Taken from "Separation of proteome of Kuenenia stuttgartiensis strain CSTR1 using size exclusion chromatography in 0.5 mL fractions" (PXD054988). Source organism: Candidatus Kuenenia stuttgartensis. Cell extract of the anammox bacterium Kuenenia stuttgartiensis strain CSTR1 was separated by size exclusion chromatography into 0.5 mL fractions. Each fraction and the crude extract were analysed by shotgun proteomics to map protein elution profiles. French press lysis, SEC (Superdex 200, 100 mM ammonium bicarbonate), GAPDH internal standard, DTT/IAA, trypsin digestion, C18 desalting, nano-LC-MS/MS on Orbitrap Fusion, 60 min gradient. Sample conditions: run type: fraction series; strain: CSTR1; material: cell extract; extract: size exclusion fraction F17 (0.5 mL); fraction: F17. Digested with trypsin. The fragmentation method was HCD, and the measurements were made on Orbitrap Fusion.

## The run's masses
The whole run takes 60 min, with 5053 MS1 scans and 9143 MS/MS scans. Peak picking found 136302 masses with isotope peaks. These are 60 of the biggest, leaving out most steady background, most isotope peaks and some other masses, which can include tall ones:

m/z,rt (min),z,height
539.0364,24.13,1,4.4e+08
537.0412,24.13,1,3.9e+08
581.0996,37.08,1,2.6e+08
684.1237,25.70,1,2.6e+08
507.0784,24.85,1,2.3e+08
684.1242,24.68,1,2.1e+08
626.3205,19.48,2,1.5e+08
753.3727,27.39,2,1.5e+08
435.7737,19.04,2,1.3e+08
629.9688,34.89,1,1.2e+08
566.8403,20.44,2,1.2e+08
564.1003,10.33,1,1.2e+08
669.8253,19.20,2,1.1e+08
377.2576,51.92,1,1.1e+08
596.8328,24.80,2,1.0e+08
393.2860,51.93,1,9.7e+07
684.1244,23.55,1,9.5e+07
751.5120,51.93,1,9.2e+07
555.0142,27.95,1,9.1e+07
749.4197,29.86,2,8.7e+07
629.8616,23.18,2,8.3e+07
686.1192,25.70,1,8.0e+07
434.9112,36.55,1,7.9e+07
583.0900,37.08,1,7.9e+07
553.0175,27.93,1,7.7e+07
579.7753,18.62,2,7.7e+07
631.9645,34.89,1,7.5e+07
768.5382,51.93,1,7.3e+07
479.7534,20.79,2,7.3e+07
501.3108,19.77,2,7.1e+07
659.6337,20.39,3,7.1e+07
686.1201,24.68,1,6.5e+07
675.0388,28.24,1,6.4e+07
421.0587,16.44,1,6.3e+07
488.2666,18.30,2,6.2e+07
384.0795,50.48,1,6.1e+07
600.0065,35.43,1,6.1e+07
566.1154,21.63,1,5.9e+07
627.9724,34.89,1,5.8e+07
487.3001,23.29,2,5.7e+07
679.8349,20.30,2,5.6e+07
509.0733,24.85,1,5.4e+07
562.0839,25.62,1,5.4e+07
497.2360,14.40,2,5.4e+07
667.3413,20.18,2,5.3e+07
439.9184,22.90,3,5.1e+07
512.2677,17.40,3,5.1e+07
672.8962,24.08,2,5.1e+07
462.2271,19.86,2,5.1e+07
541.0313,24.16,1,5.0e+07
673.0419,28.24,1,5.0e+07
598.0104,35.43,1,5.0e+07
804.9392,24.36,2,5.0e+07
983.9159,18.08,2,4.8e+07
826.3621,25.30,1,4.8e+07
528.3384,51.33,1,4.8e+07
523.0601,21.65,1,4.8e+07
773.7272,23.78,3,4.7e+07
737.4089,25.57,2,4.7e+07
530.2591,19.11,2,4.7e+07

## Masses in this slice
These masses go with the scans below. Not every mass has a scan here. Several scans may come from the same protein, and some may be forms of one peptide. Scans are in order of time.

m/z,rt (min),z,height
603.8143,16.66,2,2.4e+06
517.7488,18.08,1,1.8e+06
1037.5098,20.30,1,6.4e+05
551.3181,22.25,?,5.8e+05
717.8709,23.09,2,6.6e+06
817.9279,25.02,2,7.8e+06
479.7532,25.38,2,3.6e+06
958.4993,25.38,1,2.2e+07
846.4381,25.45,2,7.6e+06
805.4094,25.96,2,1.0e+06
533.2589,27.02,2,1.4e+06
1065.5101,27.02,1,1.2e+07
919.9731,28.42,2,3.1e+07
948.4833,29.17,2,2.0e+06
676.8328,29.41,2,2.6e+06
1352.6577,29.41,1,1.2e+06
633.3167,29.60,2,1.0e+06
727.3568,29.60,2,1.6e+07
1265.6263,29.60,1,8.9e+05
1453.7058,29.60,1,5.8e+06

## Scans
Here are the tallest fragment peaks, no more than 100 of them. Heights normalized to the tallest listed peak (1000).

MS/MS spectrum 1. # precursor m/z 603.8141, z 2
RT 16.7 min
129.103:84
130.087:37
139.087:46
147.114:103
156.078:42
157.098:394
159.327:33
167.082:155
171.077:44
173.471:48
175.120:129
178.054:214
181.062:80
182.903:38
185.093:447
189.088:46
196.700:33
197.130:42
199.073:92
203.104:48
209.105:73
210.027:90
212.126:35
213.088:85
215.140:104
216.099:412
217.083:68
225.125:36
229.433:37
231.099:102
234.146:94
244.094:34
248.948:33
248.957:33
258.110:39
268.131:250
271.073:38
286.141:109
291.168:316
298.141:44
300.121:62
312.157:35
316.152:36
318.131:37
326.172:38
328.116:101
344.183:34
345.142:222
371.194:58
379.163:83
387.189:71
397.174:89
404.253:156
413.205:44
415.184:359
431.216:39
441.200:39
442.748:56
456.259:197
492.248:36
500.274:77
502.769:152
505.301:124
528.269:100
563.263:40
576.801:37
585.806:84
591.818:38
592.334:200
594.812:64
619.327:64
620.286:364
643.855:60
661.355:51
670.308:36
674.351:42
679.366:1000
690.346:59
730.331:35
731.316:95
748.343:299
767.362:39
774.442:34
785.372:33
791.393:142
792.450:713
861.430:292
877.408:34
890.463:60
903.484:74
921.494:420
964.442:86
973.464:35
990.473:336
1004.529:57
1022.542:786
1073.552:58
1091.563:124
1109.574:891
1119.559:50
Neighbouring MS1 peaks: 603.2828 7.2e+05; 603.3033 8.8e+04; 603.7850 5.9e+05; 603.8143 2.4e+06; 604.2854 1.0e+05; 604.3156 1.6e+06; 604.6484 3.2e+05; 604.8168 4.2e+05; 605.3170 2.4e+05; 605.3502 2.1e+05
Shortlist:
#1 PSTEISSTIGSK, probability 99%
From: LL-diaminopimelate aminotransferase (dapC, Q1Q3U7, Kuenenia stuttgartiensis)
Ions assigned: 129.103: y(1)-H2O | 130.087: y(1)-NH3 | 147.114: y(1) | 157.098: a(2) | 167.082: b(2)-H2O | 171.077: internal ST-H2O | 185.093: b(2) | 189.088: internal ST | 197.130: internal TI-H2O | 203.104: internal TE-CO | 213.088: internal TE-H2O | 215.140: internal TI | 231.099: internal TE | 234.146: y(2) | 268.131: b(3)-H2O | 286.141: b(3) | 291.168: y(3) | 300.121: internal STE-H2O | 318.131: internal STE | 326.172: internal TEI-H2O | 344.183: internal TEI | 387.189: a(4) | 397.174: b(4)-H2O | 404.253: y(4) | 415.184: b(4) | 431.216: internal STEI | 500.274: a(5) | 502.769: y(10)-H2O(2+) | 505.301: y(5) | 528.269: b(5) | 592.334: y(6) | 594.812: p-H2O(2+) | 661.355: y(7)-H2O | 679.366: y(7) | 774.442: y(8)-H2O | 785.372: b(8)-H2O | 792.450: y(8) | 903.484: y(9)-H2O | 921.494: y(9) | 1004.529: y(10)-H2O | 1022.542: y(10) | 1091.563: y(11)-H2O | 1109.574: y(11)

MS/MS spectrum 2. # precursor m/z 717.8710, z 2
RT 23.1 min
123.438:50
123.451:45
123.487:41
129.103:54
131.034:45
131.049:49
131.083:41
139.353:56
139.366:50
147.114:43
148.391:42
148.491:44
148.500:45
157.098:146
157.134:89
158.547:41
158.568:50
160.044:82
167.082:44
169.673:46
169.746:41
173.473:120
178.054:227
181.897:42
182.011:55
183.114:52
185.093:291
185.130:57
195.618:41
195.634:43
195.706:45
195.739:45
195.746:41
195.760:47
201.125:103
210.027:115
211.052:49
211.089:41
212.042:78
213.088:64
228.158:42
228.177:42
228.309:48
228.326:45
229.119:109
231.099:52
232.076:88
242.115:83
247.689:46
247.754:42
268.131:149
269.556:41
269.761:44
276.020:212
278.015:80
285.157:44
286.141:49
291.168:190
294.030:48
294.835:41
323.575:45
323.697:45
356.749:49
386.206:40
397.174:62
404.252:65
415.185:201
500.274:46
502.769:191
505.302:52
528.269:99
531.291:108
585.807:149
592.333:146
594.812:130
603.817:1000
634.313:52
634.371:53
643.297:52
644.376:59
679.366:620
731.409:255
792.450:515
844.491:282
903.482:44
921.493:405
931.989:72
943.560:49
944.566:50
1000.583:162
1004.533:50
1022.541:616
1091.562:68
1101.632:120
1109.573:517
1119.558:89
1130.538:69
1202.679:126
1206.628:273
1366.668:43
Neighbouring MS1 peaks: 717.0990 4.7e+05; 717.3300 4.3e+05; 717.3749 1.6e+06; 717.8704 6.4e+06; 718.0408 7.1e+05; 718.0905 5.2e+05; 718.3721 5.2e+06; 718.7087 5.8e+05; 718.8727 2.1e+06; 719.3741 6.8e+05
Compared with scan 1, this peptide measures about 228.11 Da heavier. Recurring here: that scan's y(4), y(5), y(6), y(7), y(8), y(9), y(10) and y(11). Moved by the same mass: scan 1's b(4) to 643.297 (b(6) here).
Shortlist:
#1 LDPSTEISSTIGSK, probability 99%
From: LL-diaminopimelate aminotransferase (dapC, Q1Q3U7, Kuenenia stuttgartiensis)
Ions assigned: 129.103: y(1)-H2O | 147.114: y(1) | 157.098: internal PS-CO | 167.082: internal PS-H2O | 185.093: internal PS | 201.125: a(2) | 213.088: internal DP | 229.119: b(2) | 231.099: internal TE | 268.131: internal PST-H2O | 286.141: internal PST | 291.168: y(3) | 404.252: y(4) | 415.185: internal PSTE | 502.769: y(10)-H2O(2+) | 505.302: y(5) | 528.269: internal PSTEI | 592.333: y(6) | 594.812: y(12)-H2O(2+) | 603.817: y(12)(2+) | 643.297: b(6) | 679.366: y(7) | 792.450: y(8) | 903.482: y(9)-H2O | 921.493: y(9) | 1004.533: y(10)-H2O | 1022.541: y(10) | 1091.562: y(11)-H2O | 1109.573: y(11) | 1206.628: y(12)

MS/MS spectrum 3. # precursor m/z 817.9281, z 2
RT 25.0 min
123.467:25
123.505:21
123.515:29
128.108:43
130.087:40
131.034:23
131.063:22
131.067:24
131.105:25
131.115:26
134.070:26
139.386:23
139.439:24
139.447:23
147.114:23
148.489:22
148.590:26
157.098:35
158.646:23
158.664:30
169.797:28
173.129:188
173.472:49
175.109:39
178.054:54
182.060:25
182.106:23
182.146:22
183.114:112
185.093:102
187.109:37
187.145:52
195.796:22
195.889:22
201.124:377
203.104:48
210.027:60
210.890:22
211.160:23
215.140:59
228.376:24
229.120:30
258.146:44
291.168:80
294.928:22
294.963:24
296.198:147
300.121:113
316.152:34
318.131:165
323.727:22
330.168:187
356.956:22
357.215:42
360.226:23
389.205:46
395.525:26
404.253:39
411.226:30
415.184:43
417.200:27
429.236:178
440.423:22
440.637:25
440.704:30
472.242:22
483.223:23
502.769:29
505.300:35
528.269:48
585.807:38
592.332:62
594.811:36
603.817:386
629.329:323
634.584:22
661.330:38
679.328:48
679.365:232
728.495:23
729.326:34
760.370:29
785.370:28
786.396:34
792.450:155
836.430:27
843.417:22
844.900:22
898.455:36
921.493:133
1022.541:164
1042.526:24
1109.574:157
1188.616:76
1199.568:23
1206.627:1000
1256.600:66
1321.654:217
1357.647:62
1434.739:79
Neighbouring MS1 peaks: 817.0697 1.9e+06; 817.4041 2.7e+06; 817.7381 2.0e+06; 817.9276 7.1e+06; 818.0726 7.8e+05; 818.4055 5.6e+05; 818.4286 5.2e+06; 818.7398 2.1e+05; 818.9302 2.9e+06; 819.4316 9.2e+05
Against scan 2, the neutral mass is about 200.11 Da heavier. Shared peaks include scan 2's y(6), y(7), y(8), y(9), y(10), y(11), y(12) and y(12)(2+). Moved by the same mass: scan 2's b(2) to 429.236 (b(4) here), b(6) to 843.417 (b(8) here).
Shortlist:
#1 VTLDPSTEISSTIGSK, probability 99%
From: LL-diaminopimelate aminotransferase (dapC, Q1Q3U7, Kuenenia stuttgartiensis)
Ions assigned: 130.087: y(1)-NH3 | 147.114: y(1) | 157.098: internal PS-CO | 173.129: a(2) | 183.114: b(2)-H2O | 185.093: internal PS | 187.145: internal TL-CO | 201.124: b(2) | 215.140: internal TL | 229.120: internal LD | 258.146: internal IGS | 291.168: y(3) | 296.198: b(3)-H2O | 300.121: internal DPS | 318.131: internal STE | 330.168: internal TLD | 389.205: internal ISST | 404.253: y(4) | 411.226: b(4)-H2O | 415.184: internal PSTE | 417.200: internal EISS | 429.236: b(4) | 502.769: y(10)-H2O(2+) | 505.300: y(5) | 528.269: internal PSTEI | 592.332: y(6) | 594.811: y(12)-H2O(2+) | 603.817: y(12)(2+) | 661.330: y(13)(2+) | 679.365: y(7) | 792.450: y(8) | 843.417: b(8) | 921.493: y(9) | 1022.541: y(10) | 1109.574: y(11) | 1188.616: y(12)-H2O | 1206.627: y(12) | 1321.654: y(13) | 1434.739: y(14)

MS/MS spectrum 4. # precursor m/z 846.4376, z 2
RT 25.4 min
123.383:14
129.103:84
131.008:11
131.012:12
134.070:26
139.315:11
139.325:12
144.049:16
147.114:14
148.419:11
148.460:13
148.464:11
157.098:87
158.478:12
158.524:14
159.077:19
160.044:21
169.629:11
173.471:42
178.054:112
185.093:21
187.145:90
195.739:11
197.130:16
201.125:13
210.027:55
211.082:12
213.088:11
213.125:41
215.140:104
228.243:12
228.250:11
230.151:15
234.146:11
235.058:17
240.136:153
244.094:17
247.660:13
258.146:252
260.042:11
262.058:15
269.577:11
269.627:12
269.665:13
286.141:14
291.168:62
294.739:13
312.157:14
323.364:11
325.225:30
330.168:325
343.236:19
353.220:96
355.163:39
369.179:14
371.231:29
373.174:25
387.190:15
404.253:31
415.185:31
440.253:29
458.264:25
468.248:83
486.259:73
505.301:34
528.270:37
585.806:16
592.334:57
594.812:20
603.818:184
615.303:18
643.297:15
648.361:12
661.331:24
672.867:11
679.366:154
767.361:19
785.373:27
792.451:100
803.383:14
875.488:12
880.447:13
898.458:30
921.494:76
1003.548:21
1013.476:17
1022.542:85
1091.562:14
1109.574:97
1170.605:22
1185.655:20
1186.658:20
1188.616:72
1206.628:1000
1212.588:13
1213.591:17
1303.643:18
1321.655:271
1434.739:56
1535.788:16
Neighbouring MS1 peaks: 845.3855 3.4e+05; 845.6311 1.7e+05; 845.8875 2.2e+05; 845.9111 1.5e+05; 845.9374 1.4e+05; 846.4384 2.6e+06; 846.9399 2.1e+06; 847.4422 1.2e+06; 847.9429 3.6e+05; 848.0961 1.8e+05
Relative to scan 3, the neutral mass is about 57.02 Da heavier. The peaks in common include that scan's y(9), y(10), y(11), y(12), y(12)(2+), y(13), y(13)(2+) and y(14). Shifted by that mass: scan 3's b(2) to 258.146 (b(3) here), b(4) to 486.259 (b(5) here).
Shortlist:
#1 GVTLDPSTEISSTIGSK, probability 99%
From: LL-diaminopimelate aminotransferase (dapC, Q1Q3U7, Kuenenia stuttgartiensis)
Ions assigned: 129.103: a(2) | 147.114: y(1) | 157.098: b(2) | 185.093: internal PS | 187.145: internal TL-CO | 197.130: internal TL-H2O | 201.125: internal VT | 213.088: internal DP | 215.140: internal TL | 230.151: a(3) | 234.146: y(2) | 240.136: b(3)-H2O | 258.146: b(3) | 286.141: internal PST | 291.168: y(3) | 312.157: internal TLD-H2O | 330.168: internal TLD | 343.236: a(4) | 353.220: b(4)-H2O | 371.231: b(4) | 404.253: y(4) | 415.185: internal PSTE | 458.264: a(5) | 468.248: b(5)-H2O | 486.259: b(5) | 505.301: y(5) | 528.270: internal PSTEI | 592.334: y(6) | 594.812: y(12)-H2O(2+) | 603.818: y(12)(2+) | 615.303: internal PSTEIS | 661.331: y(13)(2+) | 679.366: y(7) | 792.451: y(8) | 921.494: y(9) | 1022.542: y(10) | 1091.562: y(11)-H2O | 1109.574: y(11) | 1188.616: y(12)-H2O | 1206.628: y(12) | 1303.643: y(13)-H2O | 1321.655: y(13) | 1434.739: y(14) | 1535.788: y(15)

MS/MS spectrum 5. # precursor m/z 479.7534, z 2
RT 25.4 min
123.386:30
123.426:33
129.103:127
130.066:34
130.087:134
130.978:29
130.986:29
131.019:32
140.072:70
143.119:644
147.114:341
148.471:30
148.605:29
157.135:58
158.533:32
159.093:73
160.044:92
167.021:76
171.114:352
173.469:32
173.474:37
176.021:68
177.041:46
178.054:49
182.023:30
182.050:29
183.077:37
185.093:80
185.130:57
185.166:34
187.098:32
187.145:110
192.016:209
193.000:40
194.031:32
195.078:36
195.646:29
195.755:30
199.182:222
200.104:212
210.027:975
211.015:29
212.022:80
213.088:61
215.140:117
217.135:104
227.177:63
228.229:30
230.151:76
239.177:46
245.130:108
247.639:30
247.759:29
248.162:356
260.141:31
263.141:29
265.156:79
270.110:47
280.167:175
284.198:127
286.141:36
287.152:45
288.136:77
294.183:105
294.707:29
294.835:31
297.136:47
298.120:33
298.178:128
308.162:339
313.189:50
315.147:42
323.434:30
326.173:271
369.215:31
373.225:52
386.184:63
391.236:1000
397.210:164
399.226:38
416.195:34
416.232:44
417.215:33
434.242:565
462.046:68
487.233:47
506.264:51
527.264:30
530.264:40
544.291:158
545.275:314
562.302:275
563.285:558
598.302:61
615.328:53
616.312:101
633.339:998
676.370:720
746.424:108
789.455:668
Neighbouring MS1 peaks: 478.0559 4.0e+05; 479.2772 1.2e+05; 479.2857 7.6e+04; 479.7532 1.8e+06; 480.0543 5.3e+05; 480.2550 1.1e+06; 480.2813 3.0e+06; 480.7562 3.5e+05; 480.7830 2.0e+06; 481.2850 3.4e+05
Shortlist:
#1 [Gln->pyro-Glu]-QTIAQWTK, probability 99%
From: LL-diaminopimelate aminotransferase (dapC, Q1Q3U7, Kuenenia stuttgartiensis)
Ions assigned: 129.103: y(1)-H2O | 130.087: y(1)-NH3 | 147.114: y(1) | 159.093: imm. W | 185.093: a(2) | 195.078: b(2)-H2O | 213.088: b(2) | 230.151: y(2)-H2O | 248.162: y(2) | 298.178: a(3) | 308.162: b(3)-H2O | 313.189: internal IAQ | 326.173: b(3) | 369.215: a(4) | 386.184: internal AQW | 397.210: b(4) | 416.195: internal QWT | 416.232: y(3)-H2O | 417.215: y(3)-NH3 | 434.242: y(3) | 487.233: internal AQWT | 544.291: y(4)-H2O | 545.275: y(4)-NH3 | 562.302: y(4) | 615.328: y(5)-H2O | 616.312: y(5)-NH3 | 633.339: y(5) | 746.424: y(6)

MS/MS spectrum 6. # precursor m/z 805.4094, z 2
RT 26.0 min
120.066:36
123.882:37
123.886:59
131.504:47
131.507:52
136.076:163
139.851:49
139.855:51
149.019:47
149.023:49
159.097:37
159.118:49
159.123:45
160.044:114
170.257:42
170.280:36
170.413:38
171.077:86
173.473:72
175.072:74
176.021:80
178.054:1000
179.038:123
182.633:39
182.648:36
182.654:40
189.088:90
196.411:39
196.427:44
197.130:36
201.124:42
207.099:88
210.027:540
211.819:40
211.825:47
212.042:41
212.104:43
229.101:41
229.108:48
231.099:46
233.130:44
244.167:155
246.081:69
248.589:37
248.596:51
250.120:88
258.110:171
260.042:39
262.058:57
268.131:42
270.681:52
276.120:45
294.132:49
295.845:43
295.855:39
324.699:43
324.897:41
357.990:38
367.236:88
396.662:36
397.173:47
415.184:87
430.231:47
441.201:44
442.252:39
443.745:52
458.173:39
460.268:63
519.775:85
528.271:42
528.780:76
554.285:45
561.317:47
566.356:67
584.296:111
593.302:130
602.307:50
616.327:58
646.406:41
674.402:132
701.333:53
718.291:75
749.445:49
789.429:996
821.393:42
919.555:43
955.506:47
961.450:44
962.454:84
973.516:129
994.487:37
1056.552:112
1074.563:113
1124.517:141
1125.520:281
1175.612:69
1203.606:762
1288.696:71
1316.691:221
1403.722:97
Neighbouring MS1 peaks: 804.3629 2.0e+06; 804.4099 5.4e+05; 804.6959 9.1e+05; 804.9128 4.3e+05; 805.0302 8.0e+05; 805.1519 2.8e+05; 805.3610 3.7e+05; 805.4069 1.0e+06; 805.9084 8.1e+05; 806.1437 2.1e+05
Shortlist:
#1 RFGVTLDPSTEISST, probability 99%
From: LL-diaminopimelate aminotransferase (dapC, Q1Q3U7, Kuenenia stuttgartiensis)
Ions assigned: 120.066: y(1) | 189.088: y(2)-H2O | 207.099: y(2) | 276.120: y(3)-H2O | 294.132: y(3) | 415.184: internal PSTE | 443.745: b(8)(2+) | 460.268: b(4) | 528.271: internal PSTEI | 528.780: b(10)-H2O(2+) | 561.317: b(5) | 593.302: b(11)-H2O(2+) | 602.307: b(11)(2+) | 646.406: a(6) | 674.402: b(6) | 789.429: b(7) | 821.393: y(8) | 955.506: b(9)-H2O | 973.516: b(9) | 1056.552: b(10)-H2O | 1074.563: b(10) | 1175.612: a(11) | 1203.606: b(11) | 1288.696: a(12) | 1316.691: b(12) | 1403.722: b(13)

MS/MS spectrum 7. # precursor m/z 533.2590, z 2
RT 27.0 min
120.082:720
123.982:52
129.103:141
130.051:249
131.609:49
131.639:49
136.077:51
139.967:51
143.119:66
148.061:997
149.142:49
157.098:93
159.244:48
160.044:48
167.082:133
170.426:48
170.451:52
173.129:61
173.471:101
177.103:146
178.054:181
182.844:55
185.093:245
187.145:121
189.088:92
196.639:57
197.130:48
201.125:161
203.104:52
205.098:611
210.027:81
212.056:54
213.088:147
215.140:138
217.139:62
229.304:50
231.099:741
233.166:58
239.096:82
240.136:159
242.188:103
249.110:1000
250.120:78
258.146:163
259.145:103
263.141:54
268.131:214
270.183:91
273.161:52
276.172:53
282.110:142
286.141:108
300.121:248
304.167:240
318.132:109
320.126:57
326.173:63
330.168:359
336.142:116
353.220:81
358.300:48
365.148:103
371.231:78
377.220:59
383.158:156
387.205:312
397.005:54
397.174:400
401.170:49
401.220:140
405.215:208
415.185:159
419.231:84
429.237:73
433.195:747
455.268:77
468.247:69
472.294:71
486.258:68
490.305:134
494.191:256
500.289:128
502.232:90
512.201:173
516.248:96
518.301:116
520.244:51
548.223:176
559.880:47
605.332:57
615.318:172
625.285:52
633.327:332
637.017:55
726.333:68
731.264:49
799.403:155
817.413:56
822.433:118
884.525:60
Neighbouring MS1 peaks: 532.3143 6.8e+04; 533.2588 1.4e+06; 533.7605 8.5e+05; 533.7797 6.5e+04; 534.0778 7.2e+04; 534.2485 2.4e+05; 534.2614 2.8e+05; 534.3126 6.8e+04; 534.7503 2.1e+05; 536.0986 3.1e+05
Shortlist:
#1 FGVTLDPSTE, probability 99%
From: LL-diaminopimelate aminotransferase (dapC, Q1Q3U7, Kuenenia stuttgartiensis)
Ions assigned: 120.082: imm. F | 129.103: internal GV-CO | 130.051: y(1)-H2O | 148.061: y(1) | 157.098: internal GV | 167.082: internal PS-H2O | 173.129: internal VT-CO | 177.103: a(2) | 185.093: internal PS | 187.145: internal TL-CO | 189.088: internal ST | 197.130: internal TL-H2O | 201.125: internal VT | 205.098: b(2) | 213.088: internal DP | 215.140: internal TL | 231.099: y(2)-H2O | 240.136: internal GVT-H2O | 249.110: y(2) | 258.146: internal GVT | 268.131: internal PST-H2O | 276.172: a(3) | 282.110: internal DPS-H2O | 286.141: internal PST | 300.121: internal DPS | 304.167: b(3) | 318.132: y(3)-H2O | 326.173: internal LDP | 330.168: internal TLD | 336.142: y(3) | 371.231: internal GVTL | 377.220: a(4) | 387.205: b(4)-H2O | 401.170: internal DPST | 405.215: b(4) | 415.185: y(4)-H2O | 429.237: internal VTLD | 433.195: y(4) | 490.305: a(5) | 500.289: b(5)-H2O | 518.301: b(5) | 548.223: y(5) | 605.332: a(6) | 615.318: b(6)-H2O | 633.327: b(6) | 799.403: b(8)-H2O | 817.413: b(8)

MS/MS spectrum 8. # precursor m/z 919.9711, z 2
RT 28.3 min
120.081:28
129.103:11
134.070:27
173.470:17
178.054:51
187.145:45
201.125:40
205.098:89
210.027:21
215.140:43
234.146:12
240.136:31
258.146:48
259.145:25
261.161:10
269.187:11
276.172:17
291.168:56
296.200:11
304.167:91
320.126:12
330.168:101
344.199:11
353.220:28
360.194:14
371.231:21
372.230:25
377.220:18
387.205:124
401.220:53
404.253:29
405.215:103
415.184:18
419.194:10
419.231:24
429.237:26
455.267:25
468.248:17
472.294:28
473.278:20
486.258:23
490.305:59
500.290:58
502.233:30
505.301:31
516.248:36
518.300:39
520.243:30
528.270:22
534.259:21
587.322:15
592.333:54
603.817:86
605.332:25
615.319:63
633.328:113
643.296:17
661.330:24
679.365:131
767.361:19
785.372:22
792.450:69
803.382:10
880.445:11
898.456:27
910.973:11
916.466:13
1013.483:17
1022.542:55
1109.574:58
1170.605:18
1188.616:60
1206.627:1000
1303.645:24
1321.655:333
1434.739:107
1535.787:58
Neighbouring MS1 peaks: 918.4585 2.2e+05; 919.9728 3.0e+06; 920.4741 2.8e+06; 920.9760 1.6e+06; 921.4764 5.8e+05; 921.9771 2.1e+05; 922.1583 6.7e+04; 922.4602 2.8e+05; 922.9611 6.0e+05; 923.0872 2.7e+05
Relative to scan 4, the neutral mass is about 147.07 Da heavier. Recurring here: scan 4's y(10), y(11), y(12), y(12)(2+), y(13), y(13)(2+), y(14) and y(15). Moved by the same mass: scan 4's b(2) to 304.167 (b(3) here), b(3) to 405.215 (b(4) here), b(4) to 518.300 (b(5) here), b(5) to 633.328 (b(6) here).
Shortlist:
#1 FGVTLDPSTEISSTIGSK, probability 99%
From: LL-diaminopimelate aminotransferase (dapC, Q1Q3U7, Kuenenia stuttgartiensis)
Ions assigned: 120.081: imm. F | 129.103: y(1)-H2O | 187.145: internal TL-CO | 201.125: internal VT | 205.098: b(2) | 215.140: internal TL | 234.146: y(2) | 240.136: internal GVT-H2O | 258.146: internal GVT | 276.172: a(3) | 291.168: y(3) | 304.167: b(3) | 330.168: internal TLD | 371.231: internal GVTL | 377.220: a(4) | 387.205: b(4)-H2O | 404.253: y(4) | 405.215: b(4) | 415.184: internal PSTE | 429.237: internal VTLD | 490.305: a(5) | 500.290: b(5)-H2O | 505.301: y(5) | 518.300: b(5) | 528.270: internal PSTEI | 592.333: y(6) | 603.817: y(12)(2+) | 605.332: a(6) | 615.319: b(6)-H2O | 633.328: b(6) | 661.330: y(13)(2+) | 679.365: y(7) | 792.450: y(8) | 910.973: p-H2O(2+) | 1022.542: y(10) | 1109.574: y(11) | 1188.616: y(12)-H2O | 1206.627: y(12) | 1303.645: y(13)-H2O | 1321.655: y(13) | 1434.739: y(14) | 1535.787: y(15)

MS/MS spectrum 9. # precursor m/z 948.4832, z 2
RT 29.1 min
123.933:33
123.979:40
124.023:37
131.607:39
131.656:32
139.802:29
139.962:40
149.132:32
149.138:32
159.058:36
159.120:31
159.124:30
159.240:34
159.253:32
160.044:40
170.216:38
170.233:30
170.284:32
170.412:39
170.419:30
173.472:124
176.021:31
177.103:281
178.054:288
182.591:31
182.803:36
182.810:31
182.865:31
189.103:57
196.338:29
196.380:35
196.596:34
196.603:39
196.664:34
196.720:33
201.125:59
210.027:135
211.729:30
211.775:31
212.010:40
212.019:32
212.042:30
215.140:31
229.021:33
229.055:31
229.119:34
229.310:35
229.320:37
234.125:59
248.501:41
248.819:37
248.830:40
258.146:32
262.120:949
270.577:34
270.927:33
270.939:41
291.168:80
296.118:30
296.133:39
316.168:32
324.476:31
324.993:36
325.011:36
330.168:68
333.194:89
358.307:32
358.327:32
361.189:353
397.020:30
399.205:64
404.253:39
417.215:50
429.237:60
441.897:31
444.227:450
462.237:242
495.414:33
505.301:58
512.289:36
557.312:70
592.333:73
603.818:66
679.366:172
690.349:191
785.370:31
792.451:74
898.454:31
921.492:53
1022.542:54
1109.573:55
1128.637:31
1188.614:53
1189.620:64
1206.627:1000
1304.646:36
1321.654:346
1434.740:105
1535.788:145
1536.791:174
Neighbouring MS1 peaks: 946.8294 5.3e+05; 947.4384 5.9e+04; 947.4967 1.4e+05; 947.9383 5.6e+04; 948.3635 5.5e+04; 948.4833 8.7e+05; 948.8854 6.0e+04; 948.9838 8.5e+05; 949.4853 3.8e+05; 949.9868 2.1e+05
Relative to scan 8, the neutral mass is about 57.02 Da heavier. Shared peaks include scan 8's y(8), y(10), y(11), y(12), y(12)(2+), y(13), y(14) and y(15). Shifted by that mass: that scan's b(2) to 262.120, b(3) to 361.189, b(4) to 462.237, b(6) to 690.349.
Shortlist:
#1 [Carbamidomethyl]-FGVTLDPSTEISSTIGSK, probability 75%
#2 something else, probability 25%
From: LL-diaminopimelate aminotransferase (dapC, Q1Q3U7, Kuenenia stuttgartiensis), if the peptide is right
Ions assigned: 177.103: a(1) | 201.125: internal VT | 215.140: internal TL | 229.119: internal LD | 234.125: a(2) | 258.146: internal GVT | 262.120: b(2) | 291.168: y(3) | 330.168: internal TLD | 333.194: a(3) | 361.189: b(3) | 404.253: y(4) | 429.237: internal VTLD | 444.227: b(4)-H2O | 462.237: b(4) | 505.301: y(5) | 557.312: b(5)-H2O | 592.333: y(6) | 603.818: y(12)(2+) | 679.366: y(7) | 690.349: b(6) | 792.451: y(8) | 921.492: y(9) | 1022.542: y(10) | 1109.573: y(11) | 1188.614: y(12)-H2O | 1189.620: y(12)-H2O M+1 | 1206.627: y(12) | 1304.646: b(12) | 1321.654: y(13) | 1434.740: y(14) | 1535.788: y(15) | 1536.791: y(15) M+1

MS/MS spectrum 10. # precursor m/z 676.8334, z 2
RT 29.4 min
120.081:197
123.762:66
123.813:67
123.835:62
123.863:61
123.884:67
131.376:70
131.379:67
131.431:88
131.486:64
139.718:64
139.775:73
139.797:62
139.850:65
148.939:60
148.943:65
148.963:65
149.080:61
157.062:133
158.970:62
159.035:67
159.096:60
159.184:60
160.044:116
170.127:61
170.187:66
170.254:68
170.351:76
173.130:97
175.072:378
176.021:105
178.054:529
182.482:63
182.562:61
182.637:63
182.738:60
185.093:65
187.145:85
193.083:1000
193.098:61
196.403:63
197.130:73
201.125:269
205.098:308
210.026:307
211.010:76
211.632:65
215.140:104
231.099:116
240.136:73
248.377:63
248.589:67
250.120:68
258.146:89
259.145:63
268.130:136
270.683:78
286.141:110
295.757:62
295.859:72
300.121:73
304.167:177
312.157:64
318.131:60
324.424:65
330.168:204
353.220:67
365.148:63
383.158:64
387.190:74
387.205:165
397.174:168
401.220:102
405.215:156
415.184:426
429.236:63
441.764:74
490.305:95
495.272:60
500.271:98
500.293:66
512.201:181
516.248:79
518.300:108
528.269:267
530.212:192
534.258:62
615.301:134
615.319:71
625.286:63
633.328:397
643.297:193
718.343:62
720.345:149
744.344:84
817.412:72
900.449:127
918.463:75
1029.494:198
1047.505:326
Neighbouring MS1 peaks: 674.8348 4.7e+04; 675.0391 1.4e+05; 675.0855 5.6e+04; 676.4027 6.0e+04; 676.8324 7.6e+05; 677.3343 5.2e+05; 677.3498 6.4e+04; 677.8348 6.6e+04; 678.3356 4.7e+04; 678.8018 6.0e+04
Compared with scan 7, the neutral mass is about 287.15 Da heavier. Shared peaks include that scan's b(2), b(3), b(4), b(5), b(6) and b(8). Shifted by that mass: scan 7's y(4) to 720.345 (y(7) here).
Shortlist:
#1 FGVTLDPSTEISS, probability 99%
From: LL-diaminopimelate aminotransferase (dapC, Q1Q3U7, Kuenenia stuttgartiensis)
Ions assigned: 120.081: imm. F | 175.072: y(2)-H2O | 193.083: y(2) | 205.098: b(2) | 240.136: internal GVT-H2O | 258.146: internal GVT | 268.130: internal PST-H2O | 286.141: internal PST | 300.121: internal DPS | 304.167: b(3) | 312.157: internal TLD-H2O | 318.131: internal STE | 330.168: internal TLD | 387.205: b(4)-H2O | 405.215: b(4) | 415.184: internal PSTE | 429.236: internal VTLD | 490.305: a(5) | 500.293: b(5)-H2O | 518.300: b(5) | 528.269: internal PSTEI | 615.301: internal PSTEIS | 615.319: b(6)-H2O | 633.328: b(6) | 720.345: y(7) | 817.412: b(8) | 900.449: b(9)-H2O | 918.463: b(9) | 1029.494: b(10)-H2O | 1047.505: b(10)

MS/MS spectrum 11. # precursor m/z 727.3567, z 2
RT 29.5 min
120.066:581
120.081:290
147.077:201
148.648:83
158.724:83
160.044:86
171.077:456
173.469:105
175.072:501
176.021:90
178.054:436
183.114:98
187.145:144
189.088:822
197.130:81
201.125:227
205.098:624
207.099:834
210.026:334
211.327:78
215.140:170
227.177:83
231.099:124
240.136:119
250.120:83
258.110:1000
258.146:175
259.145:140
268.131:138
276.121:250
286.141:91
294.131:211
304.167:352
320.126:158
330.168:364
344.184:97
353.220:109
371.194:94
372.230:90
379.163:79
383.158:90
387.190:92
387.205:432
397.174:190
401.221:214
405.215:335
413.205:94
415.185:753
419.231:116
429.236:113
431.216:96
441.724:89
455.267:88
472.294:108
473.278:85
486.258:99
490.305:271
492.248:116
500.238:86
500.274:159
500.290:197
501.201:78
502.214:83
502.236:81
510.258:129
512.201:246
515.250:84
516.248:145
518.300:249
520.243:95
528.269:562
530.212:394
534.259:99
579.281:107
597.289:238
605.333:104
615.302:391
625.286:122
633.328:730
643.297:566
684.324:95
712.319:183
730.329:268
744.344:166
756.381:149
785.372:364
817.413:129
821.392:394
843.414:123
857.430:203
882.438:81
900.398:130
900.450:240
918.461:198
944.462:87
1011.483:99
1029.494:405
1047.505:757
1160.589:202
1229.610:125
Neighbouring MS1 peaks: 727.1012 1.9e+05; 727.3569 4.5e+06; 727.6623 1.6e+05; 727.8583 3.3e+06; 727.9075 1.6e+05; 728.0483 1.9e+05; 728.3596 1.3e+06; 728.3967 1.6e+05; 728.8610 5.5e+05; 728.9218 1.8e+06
Relative to scan 10, the neutral mass is about 101.05 Da heavier. The peaks in common include that scan's b(2), b(3), b(4), b(5), b(6), b(8), b(9) and b(10). Moved by the same mass: scan 10's y(2) to 294.131 (y(3) here), y(7) to 821.392 (y(8) here).
Shortlist:
#1 FGVTLDPSTEISST, probability 99%
From: LL-diaminopimelate aminotransferase (dapC, Q1Q3U7, Kuenenia stuttgartiensis)
Ions assigned: 120.066: y(1) | 120.081: imm. F | 189.088: y(2)-H2O | 205.098: b(2) | 207.099: y(2) | 240.136: internal GVT-H2O | 258.146: internal GVT | 268.131: internal PST-H2O | 276.121: y(3)-H2O | 286.141: internal PST | 294.131: y(3) | 304.167: b(3) | 330.168: internal TLD | 344.184: internal TEI | 387.205: b(4)-H2O | 405.215: b(4) | 413.205: internal LDPS | 415.185: internal PSTE | 429.236: internal VTLD | 431.216: internal STEI | 490.305: a(5) | 500.290: b(5)-H2O | 518.300: b(5) | 528.269: internal PSTEI | 605.333: a(6) | 615.302: internal PSTEIS | 633.328: b(6) | 817.413: b(8) | 821.392: y(8) | 900.450: b(9)-H2O | 918.461: b(9) | 1029.494: b(10)-H2O | 1047.505: b(10) | 1160.589: b(11) | 1229.610: b(12)-H2O

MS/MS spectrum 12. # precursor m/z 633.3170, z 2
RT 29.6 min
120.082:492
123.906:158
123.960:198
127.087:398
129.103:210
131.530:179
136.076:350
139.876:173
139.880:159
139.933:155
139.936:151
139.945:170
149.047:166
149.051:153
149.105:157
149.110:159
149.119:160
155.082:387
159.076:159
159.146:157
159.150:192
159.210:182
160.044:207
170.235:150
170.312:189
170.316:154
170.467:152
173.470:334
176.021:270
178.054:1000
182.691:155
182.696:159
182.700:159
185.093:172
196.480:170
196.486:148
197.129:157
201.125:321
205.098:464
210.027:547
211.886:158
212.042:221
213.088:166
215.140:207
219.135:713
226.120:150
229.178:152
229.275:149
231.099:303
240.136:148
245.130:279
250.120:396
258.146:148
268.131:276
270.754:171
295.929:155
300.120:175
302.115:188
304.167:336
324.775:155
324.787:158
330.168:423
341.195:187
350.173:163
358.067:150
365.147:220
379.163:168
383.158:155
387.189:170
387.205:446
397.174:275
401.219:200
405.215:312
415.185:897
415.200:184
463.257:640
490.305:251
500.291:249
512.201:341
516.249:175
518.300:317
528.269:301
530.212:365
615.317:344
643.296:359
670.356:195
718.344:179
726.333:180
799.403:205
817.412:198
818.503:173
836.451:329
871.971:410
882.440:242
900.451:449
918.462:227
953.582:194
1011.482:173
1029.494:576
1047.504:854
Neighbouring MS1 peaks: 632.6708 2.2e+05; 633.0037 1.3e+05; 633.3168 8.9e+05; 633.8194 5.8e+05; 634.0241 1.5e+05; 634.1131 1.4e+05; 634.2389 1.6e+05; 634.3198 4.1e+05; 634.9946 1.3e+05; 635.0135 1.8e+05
Relative to scan 10, this peptide measures about 87.03 Da lighter. The peaks in common include scan 10's b(2), b(3), b(4), b(5), b(8), b(9) and b(10).
Shortlist:
#1 FGVTLDPSTEIS, probability 99%
From: LL-diaminopimelate aminotransferase (dapC, Q1Q3U7, Kuenenia stuttgartiensis)
Ions assigned: 120.082: imm. F | 201.125: y(2)-H2O | 205.098: b(2) | 219.135: y(2) | 240.136: internal GVT-H2O | 258.146: internal GVT | 300.120: internal DPS | 304.167: b(3) | 330.168: y(3)-H2O | 387.205: b(4)-H2O | 405.215: b(4) | 415.185: internal PSTE | 490.305: a(5) | 500.291: b(5)-H2O | 518.300: b(5) | 528.269: internal PSTEI | 615.317: b(6)-H2O | 799.403: b(8)-H2O | 817.412: b(8) | 900.451: b(9)-H2O | 918.462: b(9) | 1029.494: b(10)-H2O | 1047.504: b(10)

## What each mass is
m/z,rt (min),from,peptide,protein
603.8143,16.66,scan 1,PSTEISSTIGSK,dapC
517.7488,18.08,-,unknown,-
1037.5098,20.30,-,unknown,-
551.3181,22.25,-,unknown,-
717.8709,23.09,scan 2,LDPSTEISSTIGSK,dapC
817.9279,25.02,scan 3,VTLDPSTEISSTIGSK,dapC
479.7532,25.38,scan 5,[Gln->pyro-Glu]-QTIAQWTK,dapC
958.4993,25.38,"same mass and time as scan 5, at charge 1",[Gln->pyro-Glu]-QTIAQWTK,dapC
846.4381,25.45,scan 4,GVTLDPSTEISSTIGSK,dapC
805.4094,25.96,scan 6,RFGVTLDPSTEISST,dapC
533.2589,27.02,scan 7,FGVTLDPSTE,dapC
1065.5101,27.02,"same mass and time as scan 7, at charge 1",FGVTLDPSTE,dapC
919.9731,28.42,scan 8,FGVTLDPSTEISSTIGSK,dapC
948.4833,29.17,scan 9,[Carbamidomethyl]-FGVTLDPSTEISSTIGSK (uncertain),"dapC, if the peptide is right"
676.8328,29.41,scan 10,FGVTLDPSTEISS,dapC
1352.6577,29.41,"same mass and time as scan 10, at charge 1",FGVTLDPSTEISS,dapC
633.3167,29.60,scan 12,FGVTLDPSTEIS,dapC
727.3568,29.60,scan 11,FGVTLDPSTEISST,dapC
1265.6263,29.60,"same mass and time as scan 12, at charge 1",FGVTLDPSTEIS,dapC
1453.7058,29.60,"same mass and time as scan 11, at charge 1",FGVTLDPSTEISST,dapC

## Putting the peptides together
- Scans 1, 2, 3, 4, 5, 6, 7, 8, 10, 11 and 12: 11 peptides of LL-diaminopimelate aminotransferase (dapC, Q1Q3U7, Kuenenia stuttgartiensis). These scans cover residues 77-84 and 86-104 of its 395 residues. Scan 9 may belong here too.